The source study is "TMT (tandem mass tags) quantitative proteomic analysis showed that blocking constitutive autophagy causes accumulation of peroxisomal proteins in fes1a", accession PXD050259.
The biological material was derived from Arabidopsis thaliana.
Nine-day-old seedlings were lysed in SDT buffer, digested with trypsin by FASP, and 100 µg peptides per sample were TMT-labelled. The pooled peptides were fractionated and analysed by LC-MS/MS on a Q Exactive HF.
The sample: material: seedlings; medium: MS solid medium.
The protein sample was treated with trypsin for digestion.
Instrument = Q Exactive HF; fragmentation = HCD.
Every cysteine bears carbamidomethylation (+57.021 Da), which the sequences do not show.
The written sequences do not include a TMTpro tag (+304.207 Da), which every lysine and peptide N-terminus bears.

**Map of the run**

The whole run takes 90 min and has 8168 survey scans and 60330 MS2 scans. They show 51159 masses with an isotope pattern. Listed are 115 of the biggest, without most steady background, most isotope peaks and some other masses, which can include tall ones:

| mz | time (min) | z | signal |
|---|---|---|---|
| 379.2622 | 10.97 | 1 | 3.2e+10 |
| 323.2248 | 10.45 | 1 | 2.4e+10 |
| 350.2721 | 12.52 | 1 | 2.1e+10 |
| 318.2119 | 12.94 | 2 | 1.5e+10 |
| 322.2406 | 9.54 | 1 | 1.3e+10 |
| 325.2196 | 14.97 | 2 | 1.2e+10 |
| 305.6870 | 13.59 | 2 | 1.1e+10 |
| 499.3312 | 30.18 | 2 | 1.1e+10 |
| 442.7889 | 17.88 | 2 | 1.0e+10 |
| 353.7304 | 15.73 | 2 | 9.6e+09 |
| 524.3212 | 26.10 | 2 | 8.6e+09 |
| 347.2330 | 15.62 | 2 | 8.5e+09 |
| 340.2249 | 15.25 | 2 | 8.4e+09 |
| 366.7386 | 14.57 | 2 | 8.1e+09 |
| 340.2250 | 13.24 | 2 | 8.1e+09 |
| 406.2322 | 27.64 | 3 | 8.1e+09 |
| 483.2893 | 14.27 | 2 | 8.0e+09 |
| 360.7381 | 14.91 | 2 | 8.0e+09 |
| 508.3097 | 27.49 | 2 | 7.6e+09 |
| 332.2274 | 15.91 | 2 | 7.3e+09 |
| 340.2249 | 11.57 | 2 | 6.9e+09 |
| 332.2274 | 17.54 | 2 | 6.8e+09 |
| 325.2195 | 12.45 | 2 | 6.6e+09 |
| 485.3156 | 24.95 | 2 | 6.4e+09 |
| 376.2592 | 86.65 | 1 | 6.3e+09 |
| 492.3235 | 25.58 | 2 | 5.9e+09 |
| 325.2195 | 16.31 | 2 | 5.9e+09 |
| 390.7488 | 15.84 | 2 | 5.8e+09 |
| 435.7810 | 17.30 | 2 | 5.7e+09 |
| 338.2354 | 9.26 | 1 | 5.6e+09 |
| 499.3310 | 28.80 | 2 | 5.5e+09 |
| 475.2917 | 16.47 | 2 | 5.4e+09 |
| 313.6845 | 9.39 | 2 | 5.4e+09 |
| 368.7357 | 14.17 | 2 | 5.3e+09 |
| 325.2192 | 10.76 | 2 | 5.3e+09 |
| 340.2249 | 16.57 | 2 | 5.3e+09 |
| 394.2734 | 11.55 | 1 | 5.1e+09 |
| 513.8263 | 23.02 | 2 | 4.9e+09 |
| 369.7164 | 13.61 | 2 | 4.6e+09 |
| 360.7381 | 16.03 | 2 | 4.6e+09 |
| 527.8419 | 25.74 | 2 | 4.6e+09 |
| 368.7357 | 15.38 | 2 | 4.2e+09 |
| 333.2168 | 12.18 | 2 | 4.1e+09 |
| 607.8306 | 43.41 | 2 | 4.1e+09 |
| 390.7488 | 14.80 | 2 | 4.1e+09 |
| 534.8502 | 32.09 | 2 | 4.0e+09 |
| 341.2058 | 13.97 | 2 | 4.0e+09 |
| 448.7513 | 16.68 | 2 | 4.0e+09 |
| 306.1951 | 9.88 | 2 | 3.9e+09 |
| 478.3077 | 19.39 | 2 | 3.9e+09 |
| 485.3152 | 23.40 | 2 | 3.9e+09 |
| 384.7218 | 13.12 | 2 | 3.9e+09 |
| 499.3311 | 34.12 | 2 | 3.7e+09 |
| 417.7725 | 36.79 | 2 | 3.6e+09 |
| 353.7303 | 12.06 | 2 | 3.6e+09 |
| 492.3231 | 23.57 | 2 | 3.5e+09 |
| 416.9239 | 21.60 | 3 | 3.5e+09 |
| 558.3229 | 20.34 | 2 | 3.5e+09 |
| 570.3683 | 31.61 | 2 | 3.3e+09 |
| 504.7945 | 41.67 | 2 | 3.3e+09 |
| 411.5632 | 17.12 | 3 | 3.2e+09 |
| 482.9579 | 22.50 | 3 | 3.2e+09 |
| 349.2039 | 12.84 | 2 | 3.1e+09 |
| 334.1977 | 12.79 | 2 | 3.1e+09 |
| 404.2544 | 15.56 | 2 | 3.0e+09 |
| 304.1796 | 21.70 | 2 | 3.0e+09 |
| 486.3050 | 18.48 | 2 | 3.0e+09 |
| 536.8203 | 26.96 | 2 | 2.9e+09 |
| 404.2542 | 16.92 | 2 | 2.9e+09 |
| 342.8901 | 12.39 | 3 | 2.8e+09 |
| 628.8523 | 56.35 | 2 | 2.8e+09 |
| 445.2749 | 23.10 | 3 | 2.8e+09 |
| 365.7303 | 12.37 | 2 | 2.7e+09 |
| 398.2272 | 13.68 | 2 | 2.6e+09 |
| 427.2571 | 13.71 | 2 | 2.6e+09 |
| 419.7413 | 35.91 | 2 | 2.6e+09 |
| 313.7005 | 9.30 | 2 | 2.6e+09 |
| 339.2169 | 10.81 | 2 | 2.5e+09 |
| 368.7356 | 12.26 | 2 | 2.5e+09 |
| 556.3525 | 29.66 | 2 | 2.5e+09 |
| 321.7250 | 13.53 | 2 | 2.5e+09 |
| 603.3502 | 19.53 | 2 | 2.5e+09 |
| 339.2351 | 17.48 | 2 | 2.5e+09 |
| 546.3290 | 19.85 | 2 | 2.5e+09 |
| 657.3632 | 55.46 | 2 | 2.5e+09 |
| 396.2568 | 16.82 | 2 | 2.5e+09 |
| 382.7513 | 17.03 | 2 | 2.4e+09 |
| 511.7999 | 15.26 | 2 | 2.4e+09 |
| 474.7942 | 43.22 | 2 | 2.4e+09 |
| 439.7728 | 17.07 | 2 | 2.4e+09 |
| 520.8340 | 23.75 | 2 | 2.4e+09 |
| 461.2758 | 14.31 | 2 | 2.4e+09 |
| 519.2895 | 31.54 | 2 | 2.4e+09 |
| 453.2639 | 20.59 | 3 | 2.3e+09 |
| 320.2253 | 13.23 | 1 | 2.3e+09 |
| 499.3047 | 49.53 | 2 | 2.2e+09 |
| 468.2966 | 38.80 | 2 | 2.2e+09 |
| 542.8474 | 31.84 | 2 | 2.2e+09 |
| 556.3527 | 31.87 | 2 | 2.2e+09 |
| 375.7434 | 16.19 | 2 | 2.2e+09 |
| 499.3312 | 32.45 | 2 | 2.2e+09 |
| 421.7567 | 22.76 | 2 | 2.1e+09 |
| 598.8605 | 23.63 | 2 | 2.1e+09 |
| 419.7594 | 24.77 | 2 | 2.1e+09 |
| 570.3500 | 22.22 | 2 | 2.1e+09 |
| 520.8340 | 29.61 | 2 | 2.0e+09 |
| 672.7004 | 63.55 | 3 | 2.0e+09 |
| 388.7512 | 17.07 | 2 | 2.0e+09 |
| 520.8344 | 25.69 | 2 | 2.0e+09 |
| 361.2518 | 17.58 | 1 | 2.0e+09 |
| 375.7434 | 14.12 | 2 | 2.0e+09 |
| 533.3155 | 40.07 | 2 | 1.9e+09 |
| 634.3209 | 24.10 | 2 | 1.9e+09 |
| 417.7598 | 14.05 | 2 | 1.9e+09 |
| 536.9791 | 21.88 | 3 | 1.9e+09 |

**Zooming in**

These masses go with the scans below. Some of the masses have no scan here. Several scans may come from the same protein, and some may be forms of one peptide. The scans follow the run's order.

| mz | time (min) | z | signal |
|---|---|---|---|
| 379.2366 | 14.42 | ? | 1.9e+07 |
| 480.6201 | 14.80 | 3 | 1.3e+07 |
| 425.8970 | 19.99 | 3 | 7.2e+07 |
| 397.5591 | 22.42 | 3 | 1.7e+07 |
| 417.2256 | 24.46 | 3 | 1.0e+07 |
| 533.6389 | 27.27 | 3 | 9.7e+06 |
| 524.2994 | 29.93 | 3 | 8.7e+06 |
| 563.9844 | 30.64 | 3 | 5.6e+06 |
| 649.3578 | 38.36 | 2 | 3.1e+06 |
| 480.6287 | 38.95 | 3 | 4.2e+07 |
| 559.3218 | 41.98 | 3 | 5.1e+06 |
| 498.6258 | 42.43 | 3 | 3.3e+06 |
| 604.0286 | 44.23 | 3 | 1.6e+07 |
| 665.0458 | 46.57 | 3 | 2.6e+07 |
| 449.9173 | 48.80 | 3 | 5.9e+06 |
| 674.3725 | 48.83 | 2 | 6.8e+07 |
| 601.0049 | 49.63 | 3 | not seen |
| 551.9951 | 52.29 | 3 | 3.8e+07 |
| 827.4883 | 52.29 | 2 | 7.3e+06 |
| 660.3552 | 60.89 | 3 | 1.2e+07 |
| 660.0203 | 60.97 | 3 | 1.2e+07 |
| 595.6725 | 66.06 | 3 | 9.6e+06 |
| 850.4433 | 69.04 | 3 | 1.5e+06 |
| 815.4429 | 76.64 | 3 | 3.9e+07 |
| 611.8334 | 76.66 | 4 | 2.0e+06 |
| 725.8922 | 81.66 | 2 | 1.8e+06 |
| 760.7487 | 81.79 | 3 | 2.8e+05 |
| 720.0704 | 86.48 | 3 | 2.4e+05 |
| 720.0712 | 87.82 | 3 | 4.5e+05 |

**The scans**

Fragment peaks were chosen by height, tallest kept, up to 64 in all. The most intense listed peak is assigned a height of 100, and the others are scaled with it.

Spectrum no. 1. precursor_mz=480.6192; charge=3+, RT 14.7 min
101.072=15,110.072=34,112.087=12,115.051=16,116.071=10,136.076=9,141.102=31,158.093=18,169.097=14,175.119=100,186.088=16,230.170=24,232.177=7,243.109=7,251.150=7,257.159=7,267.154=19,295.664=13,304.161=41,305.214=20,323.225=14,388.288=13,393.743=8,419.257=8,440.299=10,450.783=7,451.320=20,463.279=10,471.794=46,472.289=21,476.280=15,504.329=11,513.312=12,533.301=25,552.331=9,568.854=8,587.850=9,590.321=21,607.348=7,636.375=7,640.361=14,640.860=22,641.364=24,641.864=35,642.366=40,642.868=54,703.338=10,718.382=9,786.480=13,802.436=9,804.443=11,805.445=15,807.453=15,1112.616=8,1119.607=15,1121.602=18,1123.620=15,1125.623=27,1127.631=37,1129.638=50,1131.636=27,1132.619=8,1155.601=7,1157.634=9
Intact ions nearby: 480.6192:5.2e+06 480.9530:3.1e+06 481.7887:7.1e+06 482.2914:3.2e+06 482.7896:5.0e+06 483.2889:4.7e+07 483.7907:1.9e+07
Assignment: KAAQEER (almost certain)
From: Sec20 C-terminal domain-containing protein (Q9LK13)
Annotation: 101.072 (imm Q) | 112.087 (imm R-NH3) | 158.093 (y1-NH3) | 175.119 (y1) | 304.161 (y2) | 305.214 (cleaved tag) | 440.299 (b3++) | 504.329 (b4++) | 568.854 (b5++) | 703.338 (y6)

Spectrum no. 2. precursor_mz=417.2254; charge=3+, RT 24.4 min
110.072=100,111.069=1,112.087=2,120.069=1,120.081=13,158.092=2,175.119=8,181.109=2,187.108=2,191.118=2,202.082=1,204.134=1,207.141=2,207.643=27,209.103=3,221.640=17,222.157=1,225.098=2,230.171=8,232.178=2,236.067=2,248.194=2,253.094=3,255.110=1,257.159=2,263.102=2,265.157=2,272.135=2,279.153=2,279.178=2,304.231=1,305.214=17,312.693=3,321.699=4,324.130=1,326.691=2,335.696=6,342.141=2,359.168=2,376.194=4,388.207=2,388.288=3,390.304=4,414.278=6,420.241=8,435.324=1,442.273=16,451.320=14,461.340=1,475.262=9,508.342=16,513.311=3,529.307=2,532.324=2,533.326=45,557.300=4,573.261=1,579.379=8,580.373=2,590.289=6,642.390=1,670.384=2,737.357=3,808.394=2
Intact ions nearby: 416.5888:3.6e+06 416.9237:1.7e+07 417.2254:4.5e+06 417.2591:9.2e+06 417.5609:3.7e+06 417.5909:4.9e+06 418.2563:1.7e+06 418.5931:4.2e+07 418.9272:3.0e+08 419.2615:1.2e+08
Assignment: HAFDVSNR (almost certain)
From: Putative peroxisomal acyl-coenzyme A oxidase 1.2 (ACX1.2, Q9ZQP2)
Annotation: 110.072 (imm H) | 112.087 (imm R-NH3) | 120.081 (imm F) | 158.092 (y1-NH3) | 175.119 (y1) | 187.108 (internal-VS) | 202.082 (internal-SN) | 221.640 (b1++) | 257.159 (b2++) | 263.102 (internal-FD) | 272.135 (y2-NH3) | 305.214 (cleaved tag) | 359.168 (y3-NH3) | 376.194 (y3) | 388.207 (b4++) | 414.278 (a1) | 442.273 (b1) | 475.262 (y4) | 513.311 (b2) | 573.261 (y5-NH3) | 590.289 (y5) | 737.357 (y6) | 808.394 (y7)

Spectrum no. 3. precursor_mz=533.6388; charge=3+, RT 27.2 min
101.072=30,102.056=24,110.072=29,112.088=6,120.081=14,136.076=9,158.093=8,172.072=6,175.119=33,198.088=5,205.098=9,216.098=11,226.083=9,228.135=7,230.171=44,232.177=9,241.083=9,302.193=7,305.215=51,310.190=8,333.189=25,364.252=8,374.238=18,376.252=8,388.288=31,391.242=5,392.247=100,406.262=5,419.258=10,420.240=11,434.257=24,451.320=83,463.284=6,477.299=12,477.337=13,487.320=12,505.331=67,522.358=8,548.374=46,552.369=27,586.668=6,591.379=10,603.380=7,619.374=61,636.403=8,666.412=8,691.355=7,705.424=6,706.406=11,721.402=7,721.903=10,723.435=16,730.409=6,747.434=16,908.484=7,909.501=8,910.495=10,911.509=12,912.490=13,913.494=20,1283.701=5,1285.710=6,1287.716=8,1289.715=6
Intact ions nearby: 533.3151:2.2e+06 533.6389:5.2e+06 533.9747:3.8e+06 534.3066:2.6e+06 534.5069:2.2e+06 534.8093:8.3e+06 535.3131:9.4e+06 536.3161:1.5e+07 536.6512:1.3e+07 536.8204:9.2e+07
Assignment: SLNQEGNTK (almost certain)
From: Large ribosomal subunit protein mL102 (rPPR5) (At2g37230, Q9ZUU3)
Annotation: 101.072 (imm Q) | 102.056 (imm E) | 305.215 (cleaved tag) | 364.252 (a1) | 392.247 (b1) | 451.320 (y1) | 477.337 (a2) | 487.320 (b2-H2O) | 505.331 (b2) | 552.369 (y2) | 591.379 (a3) | 619.374 (b3) | 666.412 (y3) | 705.424 (y4-H2O) | 706.406 (y4-NH3) | 723.435 (y4) | 730.409 (b4-NH3) | 747.434 (b4)

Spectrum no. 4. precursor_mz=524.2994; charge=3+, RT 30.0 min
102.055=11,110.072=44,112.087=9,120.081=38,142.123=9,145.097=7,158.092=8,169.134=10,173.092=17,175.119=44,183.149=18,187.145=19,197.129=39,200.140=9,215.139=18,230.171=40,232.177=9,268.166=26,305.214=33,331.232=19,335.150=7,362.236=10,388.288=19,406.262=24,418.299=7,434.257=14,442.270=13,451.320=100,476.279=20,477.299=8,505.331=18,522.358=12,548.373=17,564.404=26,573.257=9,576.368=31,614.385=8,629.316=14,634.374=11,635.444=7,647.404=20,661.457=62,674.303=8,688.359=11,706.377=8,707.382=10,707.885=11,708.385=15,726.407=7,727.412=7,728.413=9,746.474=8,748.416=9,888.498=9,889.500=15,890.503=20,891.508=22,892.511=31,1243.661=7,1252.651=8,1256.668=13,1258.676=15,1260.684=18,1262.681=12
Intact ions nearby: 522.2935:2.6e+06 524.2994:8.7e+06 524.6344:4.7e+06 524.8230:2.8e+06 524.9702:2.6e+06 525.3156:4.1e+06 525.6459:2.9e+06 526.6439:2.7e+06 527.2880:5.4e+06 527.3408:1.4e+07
Assignment: GNPDEFKR (about even)
From: CRAL-TRIO domain-containing protein (At1g01630, A0A178W2W3), if the peptide is right
Annotation: 102.055 (imm E) | 112.087 (imm R-NH3) | 120.081 (imm F) | 158.092 (y1-NH3) | 175.119 (y1) | 305.214 (cleaved tag) | 362.236 (b1) | 442.270 (y4++) | 476.279 (b2) | 688.359 (b4)

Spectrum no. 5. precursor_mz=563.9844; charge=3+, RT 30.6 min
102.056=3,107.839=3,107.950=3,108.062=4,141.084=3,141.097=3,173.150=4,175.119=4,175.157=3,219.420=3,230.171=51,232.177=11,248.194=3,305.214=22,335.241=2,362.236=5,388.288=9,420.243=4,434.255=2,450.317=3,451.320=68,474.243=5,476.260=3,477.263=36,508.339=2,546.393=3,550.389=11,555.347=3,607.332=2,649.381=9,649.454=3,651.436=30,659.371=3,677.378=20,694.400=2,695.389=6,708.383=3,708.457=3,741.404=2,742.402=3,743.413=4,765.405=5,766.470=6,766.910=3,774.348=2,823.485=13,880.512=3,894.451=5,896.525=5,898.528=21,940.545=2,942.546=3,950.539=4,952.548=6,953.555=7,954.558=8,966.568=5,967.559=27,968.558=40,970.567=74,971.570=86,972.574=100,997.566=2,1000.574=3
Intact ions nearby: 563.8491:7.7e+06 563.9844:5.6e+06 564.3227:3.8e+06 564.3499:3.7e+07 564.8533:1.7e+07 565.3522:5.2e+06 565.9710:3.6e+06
Assignment: NSTTGEM[Oxidation]VVK (highly likely)
From: Eukaryotic peptide chain release factor subunit 1-2 (ERF1-2, Q9LPV8)
Annotation: 102.056 (imm E) | 305.214 (cleaved tag) | 451.320 (y1) | 550.389 (y2) | 607.332 (b3) | 649.454 (y3) | 708.383 (b4) | 765.405 (b5) | 894.451 (b6)

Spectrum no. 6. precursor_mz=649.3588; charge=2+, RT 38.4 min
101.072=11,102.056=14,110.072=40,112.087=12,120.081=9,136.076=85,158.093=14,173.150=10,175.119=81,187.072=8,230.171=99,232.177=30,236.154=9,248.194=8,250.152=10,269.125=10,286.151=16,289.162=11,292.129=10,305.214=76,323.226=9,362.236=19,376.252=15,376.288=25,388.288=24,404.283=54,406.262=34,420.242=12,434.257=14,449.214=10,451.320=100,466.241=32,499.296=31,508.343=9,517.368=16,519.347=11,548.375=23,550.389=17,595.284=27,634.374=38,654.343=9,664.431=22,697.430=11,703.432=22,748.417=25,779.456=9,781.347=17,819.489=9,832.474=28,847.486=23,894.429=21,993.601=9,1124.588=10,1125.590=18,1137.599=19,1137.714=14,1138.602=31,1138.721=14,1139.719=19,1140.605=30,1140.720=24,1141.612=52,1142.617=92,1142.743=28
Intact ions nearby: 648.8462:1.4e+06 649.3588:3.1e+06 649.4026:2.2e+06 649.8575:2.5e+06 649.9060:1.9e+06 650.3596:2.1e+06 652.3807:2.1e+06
Assignment: VIGEEYQR (almost certain)
From: Annexin D1 (ANN1, Q9SYT0)
Annotation: 101.072 (imm Q) | 102.056 (imm E) | 112.087 (imm R-NH3) | 136.076 (imm Y) | 158.093 (y1-NH3) | 175.119 (y1) | 286.151 (y2-NH3) | 305.214 (cleaved tag) | 376.288 (a1) | 404.283 (b1) | 449.214 (y3-NH3) | 466.241 (y3) | 517.368 (b2) | 595.284 (y4) | 703.432 (b4) | 781.347 (y6) | 832.474 (b5) | 894.429 (y7)

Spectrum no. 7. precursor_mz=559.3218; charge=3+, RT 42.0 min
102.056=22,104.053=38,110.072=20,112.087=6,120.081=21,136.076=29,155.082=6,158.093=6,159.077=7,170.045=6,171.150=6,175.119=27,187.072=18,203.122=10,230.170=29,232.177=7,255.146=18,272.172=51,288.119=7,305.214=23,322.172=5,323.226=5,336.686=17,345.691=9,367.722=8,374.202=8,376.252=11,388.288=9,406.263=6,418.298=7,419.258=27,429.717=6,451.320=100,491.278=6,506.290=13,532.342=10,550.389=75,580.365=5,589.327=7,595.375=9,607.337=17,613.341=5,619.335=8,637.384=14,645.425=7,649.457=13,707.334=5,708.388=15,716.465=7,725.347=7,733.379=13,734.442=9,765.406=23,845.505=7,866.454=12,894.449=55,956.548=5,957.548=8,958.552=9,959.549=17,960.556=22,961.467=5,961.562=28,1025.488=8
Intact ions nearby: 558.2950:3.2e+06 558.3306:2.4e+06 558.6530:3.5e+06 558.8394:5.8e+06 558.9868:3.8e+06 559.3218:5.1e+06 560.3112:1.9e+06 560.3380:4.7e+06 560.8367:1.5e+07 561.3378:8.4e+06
Assignment: NSTTGEMVVK as its M+2 isotope (almost certain)
From: Eukaryotic peptide chain release factor subunit 1-2 (ERF1-2, Q9LPV8)
Annotation: 102.056 (imm E) | 104.053 (imm M) | 288.119 (internal-TGE) | 305.214 (cleaved tag) | 419.258 (b1) | 451.320 (y1) | 506.290 (b2) | 550.389 (y2) | 589.327 (b3-H2O) | 607.337 (b3) | 649.457 (y3) | 708.388 (b4) | 765.406 (b5) | 866.454 (a6) | 894.449 (b6) | 1025.488 (b7)

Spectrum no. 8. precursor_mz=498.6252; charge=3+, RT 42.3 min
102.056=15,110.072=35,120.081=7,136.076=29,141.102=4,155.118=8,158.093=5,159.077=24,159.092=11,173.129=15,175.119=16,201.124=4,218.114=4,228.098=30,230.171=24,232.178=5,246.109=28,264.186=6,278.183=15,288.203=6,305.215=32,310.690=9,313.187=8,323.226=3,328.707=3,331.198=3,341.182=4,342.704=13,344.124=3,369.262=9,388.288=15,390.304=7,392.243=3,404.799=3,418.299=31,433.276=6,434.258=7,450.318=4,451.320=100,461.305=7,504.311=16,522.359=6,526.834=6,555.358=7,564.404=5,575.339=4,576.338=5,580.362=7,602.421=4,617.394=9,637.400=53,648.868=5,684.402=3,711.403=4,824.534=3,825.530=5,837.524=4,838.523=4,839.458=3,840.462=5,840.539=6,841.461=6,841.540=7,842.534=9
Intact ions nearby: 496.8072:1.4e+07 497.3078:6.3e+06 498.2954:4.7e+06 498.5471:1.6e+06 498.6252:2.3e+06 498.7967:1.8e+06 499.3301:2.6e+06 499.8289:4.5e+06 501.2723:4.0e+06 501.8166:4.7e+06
Assignment: LHEVMEK (almost certain)
From: Pentatricopeptide repeat-containing protein At2g29760, chloroplastic (PCMP-H33, O82380)
Annotation: 102.056 (imm E) | 110.072 (imm H) | 278.183 (b2++) | 305.215 (cleaved tag) | 342.704 (b3++) | 390.304 (a1) | 392.243 (b4++) | 418.299 (b1) | 451.320 (y1) | 555.358 (b2) | 580.362 (y2) | 684.402 (b3) | 711.403 (y3)

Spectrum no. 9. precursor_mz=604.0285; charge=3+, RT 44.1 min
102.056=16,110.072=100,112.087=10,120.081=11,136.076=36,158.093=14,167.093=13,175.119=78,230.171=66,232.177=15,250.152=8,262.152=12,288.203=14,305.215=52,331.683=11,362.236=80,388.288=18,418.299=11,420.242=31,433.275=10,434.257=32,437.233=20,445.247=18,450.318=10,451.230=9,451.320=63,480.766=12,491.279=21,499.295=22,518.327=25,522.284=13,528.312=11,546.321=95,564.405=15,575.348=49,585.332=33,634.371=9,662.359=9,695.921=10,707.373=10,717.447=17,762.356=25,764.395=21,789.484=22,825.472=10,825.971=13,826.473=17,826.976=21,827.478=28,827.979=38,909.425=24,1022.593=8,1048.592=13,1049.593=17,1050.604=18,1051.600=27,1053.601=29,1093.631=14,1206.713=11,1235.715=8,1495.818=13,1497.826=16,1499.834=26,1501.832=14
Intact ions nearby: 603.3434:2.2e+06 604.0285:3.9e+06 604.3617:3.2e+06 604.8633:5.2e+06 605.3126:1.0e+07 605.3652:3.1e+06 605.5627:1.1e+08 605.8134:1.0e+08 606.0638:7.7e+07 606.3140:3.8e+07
Assignment: DALLANEATKR (highly likely)
From: Annexin D1 (ANN1, Q9SYT0)
Annotation: 102.056 (imm E) | 112.087 (imm R-NH3) | 158.093 (y1-NH3) | 175.119 (y1) | 305.215 (cleaved tag) | 420.242 (b1) | 491.279 (b2) | 695.921 (y10++) | 717.447 (b4) | 1022.593 (y6) | 1093.631 (y7) | 1206.713 (y8)
Probably co-isolated: EICGHFANCELR (3+), giving 288.203 (y2) | 707.373 (b3) | 762.356 (y6) | 764.395 (b4) | 909.425 (y7)

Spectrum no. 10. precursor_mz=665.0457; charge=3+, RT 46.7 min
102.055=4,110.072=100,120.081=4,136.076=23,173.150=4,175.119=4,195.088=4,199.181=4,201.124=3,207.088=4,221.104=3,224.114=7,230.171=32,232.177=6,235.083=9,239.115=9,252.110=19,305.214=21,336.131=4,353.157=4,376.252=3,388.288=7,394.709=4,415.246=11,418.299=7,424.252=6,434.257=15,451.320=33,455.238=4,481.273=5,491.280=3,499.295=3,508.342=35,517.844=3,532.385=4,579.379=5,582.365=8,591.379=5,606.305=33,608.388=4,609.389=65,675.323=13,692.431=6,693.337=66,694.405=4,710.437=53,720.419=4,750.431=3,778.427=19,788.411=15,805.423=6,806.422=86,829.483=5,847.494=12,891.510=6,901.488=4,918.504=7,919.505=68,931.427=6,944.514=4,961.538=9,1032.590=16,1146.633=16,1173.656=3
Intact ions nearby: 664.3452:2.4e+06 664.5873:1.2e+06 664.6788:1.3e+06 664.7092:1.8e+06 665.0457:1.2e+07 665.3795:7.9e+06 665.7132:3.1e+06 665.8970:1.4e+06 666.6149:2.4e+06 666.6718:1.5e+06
Assignment: EGDSILINHTTGK (almost certain)
From: 3-isopropylmalate dehydratase small subunit 1 (SSU1, Q9ZW85)
Annotation: 102.055 (imm E) | 110.072 (imm H) | 201.124 (internal-SI) | 221.104 (internal-HT-H2O) | 224.114 (internal-NH-CO) | 239.115 (internal-HT) | 252.110 (internal-NH) | 305.214 (cleaved tag) | 353.157 (internal-NHT) | 415.246 (y5-H2O++) | 424.252 (y5++) | 434.257 (b1) | 451.320 (y1) | 481.273 (y6++) | 491.280 (b2) | 508.342 (y2) | 591.379 (y3-H2O) | 606.305 (b3) | 609.389 (y3) | 675.323 (b4-H2O) | 692.431 (y4-H2O) | 693.337 (b4) | 710.437 (y4) | 778.427 (a5) | 788.411 (b5-H2O) | 806.422 (b5) | 829.483 (y5-H2O) | 847.494 (y5) | 891.510 (a6) | 901.488 (b6-H2O) | 919.505 (b6) | 944.514 (y6-NH3) | 961.538 (y6) | 1032.590 (b7) | 1146.633 (b8)

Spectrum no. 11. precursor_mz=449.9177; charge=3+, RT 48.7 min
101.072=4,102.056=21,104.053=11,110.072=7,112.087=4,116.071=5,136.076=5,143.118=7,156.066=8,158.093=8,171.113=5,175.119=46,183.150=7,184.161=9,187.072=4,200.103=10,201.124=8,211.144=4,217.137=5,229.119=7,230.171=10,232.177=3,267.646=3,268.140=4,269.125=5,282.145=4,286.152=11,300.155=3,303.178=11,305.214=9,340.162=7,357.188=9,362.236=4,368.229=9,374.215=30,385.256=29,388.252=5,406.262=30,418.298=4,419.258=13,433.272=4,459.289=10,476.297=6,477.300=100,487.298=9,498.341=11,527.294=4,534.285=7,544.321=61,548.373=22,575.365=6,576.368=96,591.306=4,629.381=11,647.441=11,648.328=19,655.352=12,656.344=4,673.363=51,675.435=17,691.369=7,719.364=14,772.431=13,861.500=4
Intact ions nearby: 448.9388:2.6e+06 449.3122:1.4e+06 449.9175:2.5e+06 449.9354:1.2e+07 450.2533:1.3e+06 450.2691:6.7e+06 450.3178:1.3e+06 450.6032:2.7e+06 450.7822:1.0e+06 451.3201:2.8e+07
Assignment: NDGGAMIPIR (almost certain)
From: S-adenosylmethionine synthase 3 (METK3, Q9SJL8)
Annotation: 104.053 (imm M) | 112.087 (imm R-NH3) | 158.093 (y1-NH3) | 175.119 (y1) | 305.214 (cleaved tag) | 368.229 (y3-NH3) | 385.256 (y3) | 419.258 (b1) | 498.341 (y4) | 534.285 (b2) | 591.306 (b3) | 629.381 (y5) | 648.328 (b4) | 691.369 (a5) | 719.364 (b5)
Probably co-isolated: TAVVEGLAQR (3+), giving 303.178 (y2) | 374.215 (y3) | 477.300 (b2) | 487.298 (y4) | 544.321 (y5) | 576.368 (b3) | 673.363 (y6) | 675.435 (b4) | 772.431 (y7) | 861.500 (b6)

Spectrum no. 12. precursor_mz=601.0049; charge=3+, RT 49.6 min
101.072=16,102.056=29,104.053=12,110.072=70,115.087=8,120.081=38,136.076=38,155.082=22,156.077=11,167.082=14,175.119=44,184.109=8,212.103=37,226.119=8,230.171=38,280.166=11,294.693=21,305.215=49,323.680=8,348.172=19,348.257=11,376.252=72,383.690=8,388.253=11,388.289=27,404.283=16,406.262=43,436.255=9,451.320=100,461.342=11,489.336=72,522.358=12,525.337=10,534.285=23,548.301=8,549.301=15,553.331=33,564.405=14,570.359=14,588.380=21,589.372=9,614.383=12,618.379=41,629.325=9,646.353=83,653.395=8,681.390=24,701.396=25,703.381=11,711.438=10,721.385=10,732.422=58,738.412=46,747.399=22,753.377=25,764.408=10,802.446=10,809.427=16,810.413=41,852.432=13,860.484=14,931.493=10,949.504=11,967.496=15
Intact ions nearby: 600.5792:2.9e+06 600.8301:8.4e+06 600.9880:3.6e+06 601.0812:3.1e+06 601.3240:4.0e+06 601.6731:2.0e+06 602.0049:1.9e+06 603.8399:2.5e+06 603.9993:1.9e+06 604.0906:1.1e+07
Assignment: AGDM[Oxidation]AAATEVLK (highly likely)
From: Large ribosomal subunit protein mL102 (rPPR5) (At2g37230, Q9ZUU3)
Annotation: 102.056 (imm E) | 104.053 (imm M) | 305.215 (cleaved tag) | 348.257 (a1) | 376.252 (b1) | 388.253 (y4-NH3++) | 451.320 (y1) | 548.301 (b3) | 564.405 (y2)

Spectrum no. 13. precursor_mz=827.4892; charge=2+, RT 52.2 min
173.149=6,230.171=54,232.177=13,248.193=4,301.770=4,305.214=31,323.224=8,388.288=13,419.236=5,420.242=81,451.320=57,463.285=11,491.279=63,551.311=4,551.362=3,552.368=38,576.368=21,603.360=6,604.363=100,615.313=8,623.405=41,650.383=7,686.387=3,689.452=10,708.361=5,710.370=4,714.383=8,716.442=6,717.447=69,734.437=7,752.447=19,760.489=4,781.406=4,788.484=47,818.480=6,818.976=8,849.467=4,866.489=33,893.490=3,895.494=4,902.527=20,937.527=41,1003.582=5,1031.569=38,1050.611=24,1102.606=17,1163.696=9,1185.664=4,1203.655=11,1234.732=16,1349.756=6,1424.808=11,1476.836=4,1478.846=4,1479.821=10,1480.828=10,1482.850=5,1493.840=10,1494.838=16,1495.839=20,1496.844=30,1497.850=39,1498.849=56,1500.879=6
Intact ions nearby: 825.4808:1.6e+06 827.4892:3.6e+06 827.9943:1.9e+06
Relative to scan 9, the neutral mass is about 156.10 Da lighter. Recurring here: scan 9's b1, b2 and b4. Moved by the same mass: scan 9's y6 to 866.489 (y5 here), y7 to 937.527 (y6 here), y8 to 1050.611 (y7 here).
Assignment: DALLANEATK (almost certain)
From: Annexin D1 (ANN1, Q9SYT0)
Annotation: 305.214 (cleaved tag) | 420.242 (b1) | 451.320 (y1) | 463.285 (a2) | 491.279 (b2) | 552.368 (y2) | 576.368 (a3) | 604.363 (b3) | 623.405 (y3) | 689.452 (a4) | 717.447 (b4) | 734.437 (y4-H2O) | 752.447 (y4) | 760.489 (a5) | 788.484 (b5) | 818.480 (precursor-H2O++) | 818.976 (precursor-NH3++) | 849.467 (y5-NH3) | 866.489 (y5) | 902.527 (b6) | 937.527 (y6) | 1031.569 (b7) | 1050.611 (y7) | 1102.606 (b8) | 1163.696 (y8) | 1203.655 (b9) | 1234.732 (y9)

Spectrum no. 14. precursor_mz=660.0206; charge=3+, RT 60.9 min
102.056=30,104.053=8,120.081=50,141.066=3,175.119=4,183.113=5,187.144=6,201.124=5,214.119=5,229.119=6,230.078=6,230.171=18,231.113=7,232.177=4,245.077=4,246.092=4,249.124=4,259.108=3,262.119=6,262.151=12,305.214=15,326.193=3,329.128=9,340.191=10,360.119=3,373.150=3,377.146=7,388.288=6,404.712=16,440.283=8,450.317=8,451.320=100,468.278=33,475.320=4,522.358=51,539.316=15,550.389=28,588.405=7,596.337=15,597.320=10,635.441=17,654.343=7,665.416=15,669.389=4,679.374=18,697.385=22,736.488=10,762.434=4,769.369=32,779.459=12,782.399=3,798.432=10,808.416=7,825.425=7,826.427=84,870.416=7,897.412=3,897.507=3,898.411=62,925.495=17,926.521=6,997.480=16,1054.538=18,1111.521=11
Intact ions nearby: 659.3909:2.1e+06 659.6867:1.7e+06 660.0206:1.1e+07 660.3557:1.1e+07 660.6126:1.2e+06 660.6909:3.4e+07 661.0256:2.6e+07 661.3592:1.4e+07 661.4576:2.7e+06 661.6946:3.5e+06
Assignment: YEGDEVNMTLAK (almost certain)
From: Annexin D1 (ANN1, Q9SYT0)
Annotation: 102.056 (imm E) | 104.053 (imm M) | 201.124 (internal-EV-CO) | 214.119 (internal-VN) | 229.119 (internal-EV) | 245.077 (internal-DE) | 246.092 (internal-NM) | 305.214 (cleaved tag) | 440.283 (a1) | 451.320 (y1) | 468.278 (b1) | 522.358 (y2) | 596.337 (y8-H2O++) | 597.320 (b2) | 635.441 (y3) | 654.343 (b3) | 736.488 (y4) | 769.369 (b4) | 870.416 (a5) | 898.411 (b5) | 997.480 (b6) | 1111.521 (b7)

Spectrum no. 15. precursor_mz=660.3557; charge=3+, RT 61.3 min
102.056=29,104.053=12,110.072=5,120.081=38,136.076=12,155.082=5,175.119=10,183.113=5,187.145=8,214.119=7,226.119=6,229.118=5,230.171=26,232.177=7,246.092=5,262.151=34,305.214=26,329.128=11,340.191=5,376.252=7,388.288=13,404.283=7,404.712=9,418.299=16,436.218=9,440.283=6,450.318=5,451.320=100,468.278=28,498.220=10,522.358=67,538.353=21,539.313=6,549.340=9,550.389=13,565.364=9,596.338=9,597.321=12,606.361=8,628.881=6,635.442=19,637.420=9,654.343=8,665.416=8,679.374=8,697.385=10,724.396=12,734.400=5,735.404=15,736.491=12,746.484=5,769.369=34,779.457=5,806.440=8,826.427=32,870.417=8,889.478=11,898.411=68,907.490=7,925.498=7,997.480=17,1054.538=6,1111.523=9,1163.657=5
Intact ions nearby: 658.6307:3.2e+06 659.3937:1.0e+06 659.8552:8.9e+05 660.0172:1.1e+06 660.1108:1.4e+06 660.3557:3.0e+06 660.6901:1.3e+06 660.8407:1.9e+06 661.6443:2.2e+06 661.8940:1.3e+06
Assignment: YEGDEVNMTLAK as its M+1 isotope (almost certain)
From: Annexin D1 (ANN1, Q9SYT0)
Annotation: 102.056 (imm E) | 104.053 (imm M) | 136.076 (imm Y) | 214.119 (internal-VN) | 229.118 (internal-EV) | 246.092 (internal-NM) | 305.214 (cleaved tag) | 440.283 (a1) | 451.320 (y1) | 468.278 (b1) | 522.358 (y2) | 596.338 (y8-H2O++) | 597.321 (b2) | 635.442 (y3) | 654.343 (b3) | 736.491 (y4) | 769.369 (b4) | 870.417 (a5) | 898.411 (b5) | 997.480 (b6) | 1111.523 (b7)

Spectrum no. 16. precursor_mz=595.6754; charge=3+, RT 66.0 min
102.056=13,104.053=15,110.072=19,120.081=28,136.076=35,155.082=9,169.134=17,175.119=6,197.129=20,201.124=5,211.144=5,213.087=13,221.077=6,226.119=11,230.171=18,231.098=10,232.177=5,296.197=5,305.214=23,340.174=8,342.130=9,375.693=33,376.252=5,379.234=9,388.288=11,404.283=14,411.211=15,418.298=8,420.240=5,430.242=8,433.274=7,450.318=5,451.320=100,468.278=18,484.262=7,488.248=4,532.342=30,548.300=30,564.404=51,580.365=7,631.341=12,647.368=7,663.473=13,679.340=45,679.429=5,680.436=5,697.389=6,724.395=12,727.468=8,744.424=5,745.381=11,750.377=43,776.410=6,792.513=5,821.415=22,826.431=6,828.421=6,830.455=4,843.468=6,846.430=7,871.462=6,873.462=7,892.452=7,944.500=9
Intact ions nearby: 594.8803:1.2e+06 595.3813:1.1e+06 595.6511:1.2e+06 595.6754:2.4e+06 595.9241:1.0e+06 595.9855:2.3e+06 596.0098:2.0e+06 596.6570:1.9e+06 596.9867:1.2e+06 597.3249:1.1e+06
Against scan 12, this peptide measures about 15.99 Da lighter. Recurring here: that scan's b1, b3, y1 and y2.
Assignment: AGDMAAATEVLK (almost certain)
From: Large ribosomal subunit protein mL102 (rPPR5) (At2g37230, Q9ZUU3)
Annotation: 102.056 (imm E) | 104.053 (imm M) | 305.214 (cleaved tag) | 376.252 (b1) | 433.274 (b2) | 451.320 (y1) | 548.300 (b3) | 564.404 (y2) | 663.473 (y3) | 679.340 (b4) | 750.377 (b5) | 792.513 (y4) | 821.415 (b6) | 892.452 (b7)

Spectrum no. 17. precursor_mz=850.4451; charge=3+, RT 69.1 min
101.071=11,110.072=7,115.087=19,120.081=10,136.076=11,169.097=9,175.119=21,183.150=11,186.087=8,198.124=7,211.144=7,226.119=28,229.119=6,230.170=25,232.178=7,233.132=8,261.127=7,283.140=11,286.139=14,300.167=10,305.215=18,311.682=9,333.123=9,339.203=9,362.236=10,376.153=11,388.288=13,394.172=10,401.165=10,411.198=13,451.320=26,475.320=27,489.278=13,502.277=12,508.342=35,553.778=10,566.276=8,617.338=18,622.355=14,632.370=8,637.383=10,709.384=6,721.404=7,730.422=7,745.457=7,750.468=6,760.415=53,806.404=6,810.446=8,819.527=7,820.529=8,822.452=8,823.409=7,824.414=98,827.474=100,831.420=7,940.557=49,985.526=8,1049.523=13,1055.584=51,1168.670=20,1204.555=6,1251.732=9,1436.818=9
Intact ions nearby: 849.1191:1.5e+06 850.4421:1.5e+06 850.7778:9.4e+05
Assignment: GLM[Oxidation]SDPQGQM[Oxidation]IDLPIQSNLR (highly likely)
From: DNA-directed RNA polymerase subunit beta'' (rpoC2, P56764)
Annotation: 101.071 (imm Q) | 175.119 (y1) | 183.150 (internal-LP-CO) | 186.087 (internal-QG) | 198.124 (internal-PQ-CO) | 211.144 (internal-LP) | 226.119 (internal-PQ) | 229.119 (internal-ID) | 233.132 (internal-LM[Oxidation]-CO) | 261.127 (internal-LM[Oxidation]) | 283.140 (internal-PQG) | 300.167 (y5-H2O++) | 305.215 (cleaved tag) | 333.123 (internal-GQM[Oxidation]) | 339.203 (internal-PIQ) | 362.236 (b1) | 376.153 (internal-M[Oxidation]ID) | 411.198 (internal-PQGQ) | 475.320 (b2) | 489.278 (y4) | 617.338 (y5) | 622.355 (b3) | 709.384 (b4) | 730.422 (y6) | 760.415 (b5-CH4SO) | 806.404 (b5-H2O) | 810.446 (y7-NH3) | 824.414 (b5) | 827.474 (y7) | 940.557 (y8) | 985.526 (b7-CH4SO) | 1049.523 (b7) | 1055.584 (y9) | 1168.670 (y10)

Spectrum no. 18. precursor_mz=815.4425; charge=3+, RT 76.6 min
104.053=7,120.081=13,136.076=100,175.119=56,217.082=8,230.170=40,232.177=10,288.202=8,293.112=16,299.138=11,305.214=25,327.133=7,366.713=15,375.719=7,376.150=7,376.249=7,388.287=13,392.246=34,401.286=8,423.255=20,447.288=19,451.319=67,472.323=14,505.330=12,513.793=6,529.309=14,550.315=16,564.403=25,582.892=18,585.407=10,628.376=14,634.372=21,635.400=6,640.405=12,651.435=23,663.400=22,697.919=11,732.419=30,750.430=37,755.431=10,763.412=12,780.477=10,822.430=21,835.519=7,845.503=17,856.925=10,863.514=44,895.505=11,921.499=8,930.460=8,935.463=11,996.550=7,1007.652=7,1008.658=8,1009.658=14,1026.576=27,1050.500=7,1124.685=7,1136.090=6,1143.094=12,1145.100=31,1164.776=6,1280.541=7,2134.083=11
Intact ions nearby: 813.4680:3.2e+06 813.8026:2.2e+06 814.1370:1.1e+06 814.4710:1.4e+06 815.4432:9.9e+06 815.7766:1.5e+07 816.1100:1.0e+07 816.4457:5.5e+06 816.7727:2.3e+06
Assignment: SLEEGDDDDKFLALLR (almost certain)
From: Annexin D1 (ANN1, Q9SYT0)
Annotation: 120.081 (imm F) | 175.119 (y1) | 288.202 (y2) | 305.214 (cleaved tag) | 392.246 (b1) | 401.286 (y3) | 472.323 (y4) | 505.330 (b2) | 582.892 (y7++) | 585.407 (y5) | 634.372 (b3) | 640.405 (y8++) | 697.919 (y9++) | 755.431 (y10++) | 763.412 (b4) | 856.925 (b10++) | 930.460 (b11++) | 935.463 (b6) | 1164.776 (y7) | 1280.541 (b9)
Probably co-isolated: STGISLYYEMTDESLK (3+), giving 451.319 (y1) | 550.315 (b3) | 564.403 (y2) | 651.435 (y3) | 663.400 (b4) | 750.430 (b5) | 780.477 (y4) | 863.514 (b6) | 895.505 (y5) | 996.550 (y6) | 1026.576 (b7)

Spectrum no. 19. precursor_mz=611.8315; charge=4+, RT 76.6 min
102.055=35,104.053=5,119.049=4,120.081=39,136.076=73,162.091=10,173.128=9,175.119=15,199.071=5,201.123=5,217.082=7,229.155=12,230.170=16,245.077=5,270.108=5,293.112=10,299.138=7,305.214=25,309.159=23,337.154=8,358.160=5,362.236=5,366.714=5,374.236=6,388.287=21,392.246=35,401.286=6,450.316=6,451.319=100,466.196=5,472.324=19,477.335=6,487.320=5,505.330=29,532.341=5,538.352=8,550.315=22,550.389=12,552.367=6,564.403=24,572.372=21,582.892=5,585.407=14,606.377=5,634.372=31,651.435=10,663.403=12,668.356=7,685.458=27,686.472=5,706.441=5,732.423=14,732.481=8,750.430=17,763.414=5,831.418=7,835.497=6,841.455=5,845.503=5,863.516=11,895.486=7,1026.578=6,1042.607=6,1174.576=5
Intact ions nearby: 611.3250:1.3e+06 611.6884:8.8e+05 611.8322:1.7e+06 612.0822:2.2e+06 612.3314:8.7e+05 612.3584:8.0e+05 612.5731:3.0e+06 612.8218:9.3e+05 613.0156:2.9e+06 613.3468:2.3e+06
The same neutral mass as scan 18, in a different charge state and at about the same time. The peaks in common include scan 18's b2, b3, b4, y1, y3, y4, y5 and y7++.
Assignment: SLEEGDDDDKFLALLR (highly likely)
From: Annexin D1 (ANN1, Q9SYT0)
Annotation: 102.055 (imm E) | 120.081 (imm F) | 175.119 (y1) | 305.214 (cleaved tag) | 392.246 (b1) | 401.286 (y3) | 472.324 (y4) | 477.335 (a2) | 487.320 (b2-H2O) | 505.330 (b2) | 582.892 (y7++) | 585.407 (y5) | 606.377 (a3) | 634.372 (b3) | 732.481 (y6) | 763.414 (b4) | 841.455 (y12++)

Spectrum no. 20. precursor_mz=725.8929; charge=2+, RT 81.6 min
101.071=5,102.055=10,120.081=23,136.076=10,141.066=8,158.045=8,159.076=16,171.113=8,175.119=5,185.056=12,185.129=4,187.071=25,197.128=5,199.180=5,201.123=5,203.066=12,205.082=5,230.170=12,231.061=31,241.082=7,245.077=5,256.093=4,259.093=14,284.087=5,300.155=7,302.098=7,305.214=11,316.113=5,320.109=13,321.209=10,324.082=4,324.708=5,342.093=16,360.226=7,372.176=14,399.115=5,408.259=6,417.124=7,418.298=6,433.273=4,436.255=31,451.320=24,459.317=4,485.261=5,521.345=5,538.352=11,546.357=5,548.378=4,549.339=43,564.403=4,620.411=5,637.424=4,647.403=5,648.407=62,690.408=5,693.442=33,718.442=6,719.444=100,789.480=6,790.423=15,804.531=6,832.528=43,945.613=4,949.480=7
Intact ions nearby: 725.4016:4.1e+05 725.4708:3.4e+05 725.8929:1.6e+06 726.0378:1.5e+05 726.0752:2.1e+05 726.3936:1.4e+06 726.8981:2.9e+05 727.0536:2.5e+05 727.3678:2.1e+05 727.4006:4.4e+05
Assignment: MLVALLGEDDA (almost certain)
From: Annexin D1 (ANN1, Q9SYT0)
Annotation: 102.055 (imm E) | 171.113 (internal-VA) | 185.129 (internal-AL) | 187.071 (y2-H2O) | 203.066 (internal-DD-CO) | 205.082 (y2) | 231.061 (internal-DD) | 245.077 (internal-ED) | 300.155 (internal-LGE) | 302.098 (y3-H2O) | 305.214 (cleaved tag) | 320.109 (y3) | 408.259 (a1) | 417.124 (internal-GEDD) | 436.255 (b1) | 521.345 (a2) | 549.339 (b2) | 620.411 (a3) | 648.407 (b3) | 719.444 (b4) | 804.531 (a5) | 832.528 (b5) | 945.613 (b6)

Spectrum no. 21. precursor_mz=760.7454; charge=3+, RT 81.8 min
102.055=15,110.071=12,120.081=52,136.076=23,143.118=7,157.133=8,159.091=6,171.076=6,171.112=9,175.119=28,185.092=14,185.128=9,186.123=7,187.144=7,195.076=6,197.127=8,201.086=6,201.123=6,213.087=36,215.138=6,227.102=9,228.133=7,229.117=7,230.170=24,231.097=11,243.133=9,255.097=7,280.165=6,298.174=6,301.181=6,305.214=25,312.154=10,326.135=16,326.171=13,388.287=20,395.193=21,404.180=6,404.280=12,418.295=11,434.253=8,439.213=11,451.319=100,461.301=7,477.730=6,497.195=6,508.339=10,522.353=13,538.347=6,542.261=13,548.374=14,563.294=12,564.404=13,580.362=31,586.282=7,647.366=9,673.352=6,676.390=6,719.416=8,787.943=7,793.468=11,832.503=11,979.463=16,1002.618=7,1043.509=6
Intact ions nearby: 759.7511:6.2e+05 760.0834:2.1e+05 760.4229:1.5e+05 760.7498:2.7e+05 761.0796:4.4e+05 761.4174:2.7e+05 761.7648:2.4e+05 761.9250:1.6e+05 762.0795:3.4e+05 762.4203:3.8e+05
Assignment: EEPFGDLGEGILFLGNLR (highly likely)
From: Probable zinc metalloprotease EGY1, chloroplastic (EGY1, Q949Y5)
Annotation: 102.055 (imm E) | 120.081 (imm F) | 175.119 (y1) | 305.214 (cleaved tag) | 434.253 (b1) | 563.294 (b2) | 719.416 (y6) | 832.503 (y7) | 979.463 (b6) | 1002.618 (y9)

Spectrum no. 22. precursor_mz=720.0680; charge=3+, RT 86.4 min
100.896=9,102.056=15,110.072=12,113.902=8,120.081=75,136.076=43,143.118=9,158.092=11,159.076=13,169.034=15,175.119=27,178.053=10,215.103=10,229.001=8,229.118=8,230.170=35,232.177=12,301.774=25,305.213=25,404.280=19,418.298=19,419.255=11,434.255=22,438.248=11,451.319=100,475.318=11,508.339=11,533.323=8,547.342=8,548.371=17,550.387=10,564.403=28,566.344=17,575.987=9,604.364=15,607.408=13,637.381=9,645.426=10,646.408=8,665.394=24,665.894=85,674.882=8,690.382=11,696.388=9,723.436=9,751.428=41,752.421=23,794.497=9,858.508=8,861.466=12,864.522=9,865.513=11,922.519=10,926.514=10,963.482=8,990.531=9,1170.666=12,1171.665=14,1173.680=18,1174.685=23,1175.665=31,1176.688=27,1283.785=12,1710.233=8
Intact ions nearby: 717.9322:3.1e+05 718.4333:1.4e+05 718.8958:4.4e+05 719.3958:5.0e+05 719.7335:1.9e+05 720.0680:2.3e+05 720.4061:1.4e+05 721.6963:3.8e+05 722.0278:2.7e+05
Assignment: EIGFISADVGLDADK (almost certain)
From: S-adenosylmethionine synthase 3 (METK3, Q9SJL8)
Annotation: 102.056 (imm E) | 120.081 (imm F) | 305.213 (cleaved tag) | 434.255 (b1) | 451.319 (y1) | 547.342 (b2) | 566.344 (y2) | 604.364 (b3) | 637.381 (y3) | 723.436 (a4) | 751.428 (b4) | 752.421 (y4) | 864.522 (b5) | 922.519 (y6)

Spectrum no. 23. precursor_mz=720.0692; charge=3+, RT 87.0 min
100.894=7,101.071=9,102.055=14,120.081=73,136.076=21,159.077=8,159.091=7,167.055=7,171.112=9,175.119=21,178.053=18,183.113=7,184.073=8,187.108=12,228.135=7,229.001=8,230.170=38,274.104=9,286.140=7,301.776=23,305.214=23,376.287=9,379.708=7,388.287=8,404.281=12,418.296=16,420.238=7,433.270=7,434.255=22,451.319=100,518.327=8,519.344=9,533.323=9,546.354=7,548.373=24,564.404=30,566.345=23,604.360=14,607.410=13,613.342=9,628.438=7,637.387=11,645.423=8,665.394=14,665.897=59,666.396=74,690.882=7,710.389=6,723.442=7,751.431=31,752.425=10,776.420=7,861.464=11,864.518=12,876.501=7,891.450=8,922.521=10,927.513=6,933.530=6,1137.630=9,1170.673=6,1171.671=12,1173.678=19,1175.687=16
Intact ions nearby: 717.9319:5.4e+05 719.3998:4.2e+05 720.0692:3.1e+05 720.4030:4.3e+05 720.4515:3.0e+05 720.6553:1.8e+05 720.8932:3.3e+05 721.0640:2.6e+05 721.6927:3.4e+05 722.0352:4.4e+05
Same precursor as scan 22. The peaks in common include scan 22's b3, b4, b5, y1, y2, y3, y4 and y6.
Assignment: EIGFISADVGLDADK (almost certain)
From: S-adenosylmethionine synthase 3 (METK3, Q9SJL8)
Annotation: 102.055 (imm E) | 120.081 (imm F) | 274.104 (internal-SAD) | 286.140 (internal-ADV) | 305.214 (cleaved tag) | 434.255 (b1) | 451.319 (y1) | 519.344 (a2) | 566.345 (y2) | 604.360 (b3) | 637.387 (y3) | 723.442 (a4) | 751.431 (b4) | 752.425 (y4) | 864.518 (b5) | 922.521 (y6) | 933.530 (b6-H2O) | 1137.630 (b8)

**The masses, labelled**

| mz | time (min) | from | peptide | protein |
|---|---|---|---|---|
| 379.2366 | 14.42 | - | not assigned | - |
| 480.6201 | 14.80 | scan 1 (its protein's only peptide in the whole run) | KAAQEER | Sec20 C-terminal domain-containing protein (Q9LK13) (rests on one peptide) |
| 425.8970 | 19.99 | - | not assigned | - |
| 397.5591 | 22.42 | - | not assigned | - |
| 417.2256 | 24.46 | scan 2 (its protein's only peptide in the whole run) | HAFDVSNR | ACX1.2 (rests on one peptide) |
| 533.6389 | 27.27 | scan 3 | SLNQEGNTK | At2g37230 |
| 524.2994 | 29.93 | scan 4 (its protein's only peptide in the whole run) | GNPDEFKR (uncertain) | CRAL-TRIO domain-containing protein (A0A178W2W3), if the peptide is right (rests on one peptide) |
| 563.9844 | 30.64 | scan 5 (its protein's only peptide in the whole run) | NSTTGEM[Oxidation]VVK | ERF1-2 (rests on one peptide) |
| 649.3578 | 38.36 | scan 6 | VIGEEYQR | ANN1 |
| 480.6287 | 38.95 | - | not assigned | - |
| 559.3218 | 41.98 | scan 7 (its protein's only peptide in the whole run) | NSTTGEMVVK as its M+2 isotope | ERF1-2 (rests on one peptide) |
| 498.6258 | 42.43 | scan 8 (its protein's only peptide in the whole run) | LHEVMEK | PCMP-H33 (rests on one peptide) |
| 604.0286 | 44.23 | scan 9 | DALLANEATKR | ANN1 |
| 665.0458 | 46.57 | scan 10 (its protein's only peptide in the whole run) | EGDSILINHTTGK | SSU1 (rests on one peptide) |
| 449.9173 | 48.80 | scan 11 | NDGGAMIPIR | METK3 |
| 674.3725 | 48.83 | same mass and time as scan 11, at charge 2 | NDGGAMIPIR | METK3 |
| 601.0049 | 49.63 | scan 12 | AGDM[Oxidation]AAATEVLK | At2g37230 |
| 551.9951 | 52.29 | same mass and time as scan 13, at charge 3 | DALLANEATK | ANN1 |
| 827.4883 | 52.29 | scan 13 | DALLANEATK | ANN1 |
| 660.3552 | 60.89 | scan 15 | YEGDEVNMTLAK as its M+1 isotope | ANN1 |
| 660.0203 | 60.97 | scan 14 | YEGDEVNMTLAK | ANN1 |
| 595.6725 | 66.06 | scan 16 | AGDMAAATEVLK | At2g37230 |
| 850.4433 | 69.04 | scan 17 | GLM[Oxidation]SDPQGQM[Oxidation]IDLPIQSNLR | rpoC2 |
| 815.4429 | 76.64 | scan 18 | SLEEGDDDDKFLALLR | ANN1 |
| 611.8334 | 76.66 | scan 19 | SLEEGDDDDKFLALLR | ANN1 |
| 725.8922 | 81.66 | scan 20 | MLVALLGEDDA | ANN1 |
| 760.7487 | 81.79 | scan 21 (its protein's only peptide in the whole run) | EEPFGDLGEGILFLGNLR | EGY1 (rests on one peptide) |
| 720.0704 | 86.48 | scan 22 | EIGFISADVGLDADK | METK3 |
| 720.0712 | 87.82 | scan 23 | EIGFISADVGLDADK | METK3 |

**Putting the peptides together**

- Scans 3, 12 and 16: 2 peptides of Large ribosomal subunit protein mL102 (rPPR5) (At2g37230, Q9ZUU3). These scans cover residues 409-420 and 726-734 of its 757 residues.
- Scans 6, 9, 13, 14, 15, 18, 19 and 20: 6 peptides of Annexin D1 (ANN1, Q9SYT0). These scans cover residues 88-98, 158-169, 219-234, 279-286 and 307-317 of its 317 residues.
- Scans 11, 22 and 23: 2 peptides of S-adenosylmethionine synthase 3 (METK3, Q9SJL8). These scans cover residues 75-89 and 178-187 of its 390 residues.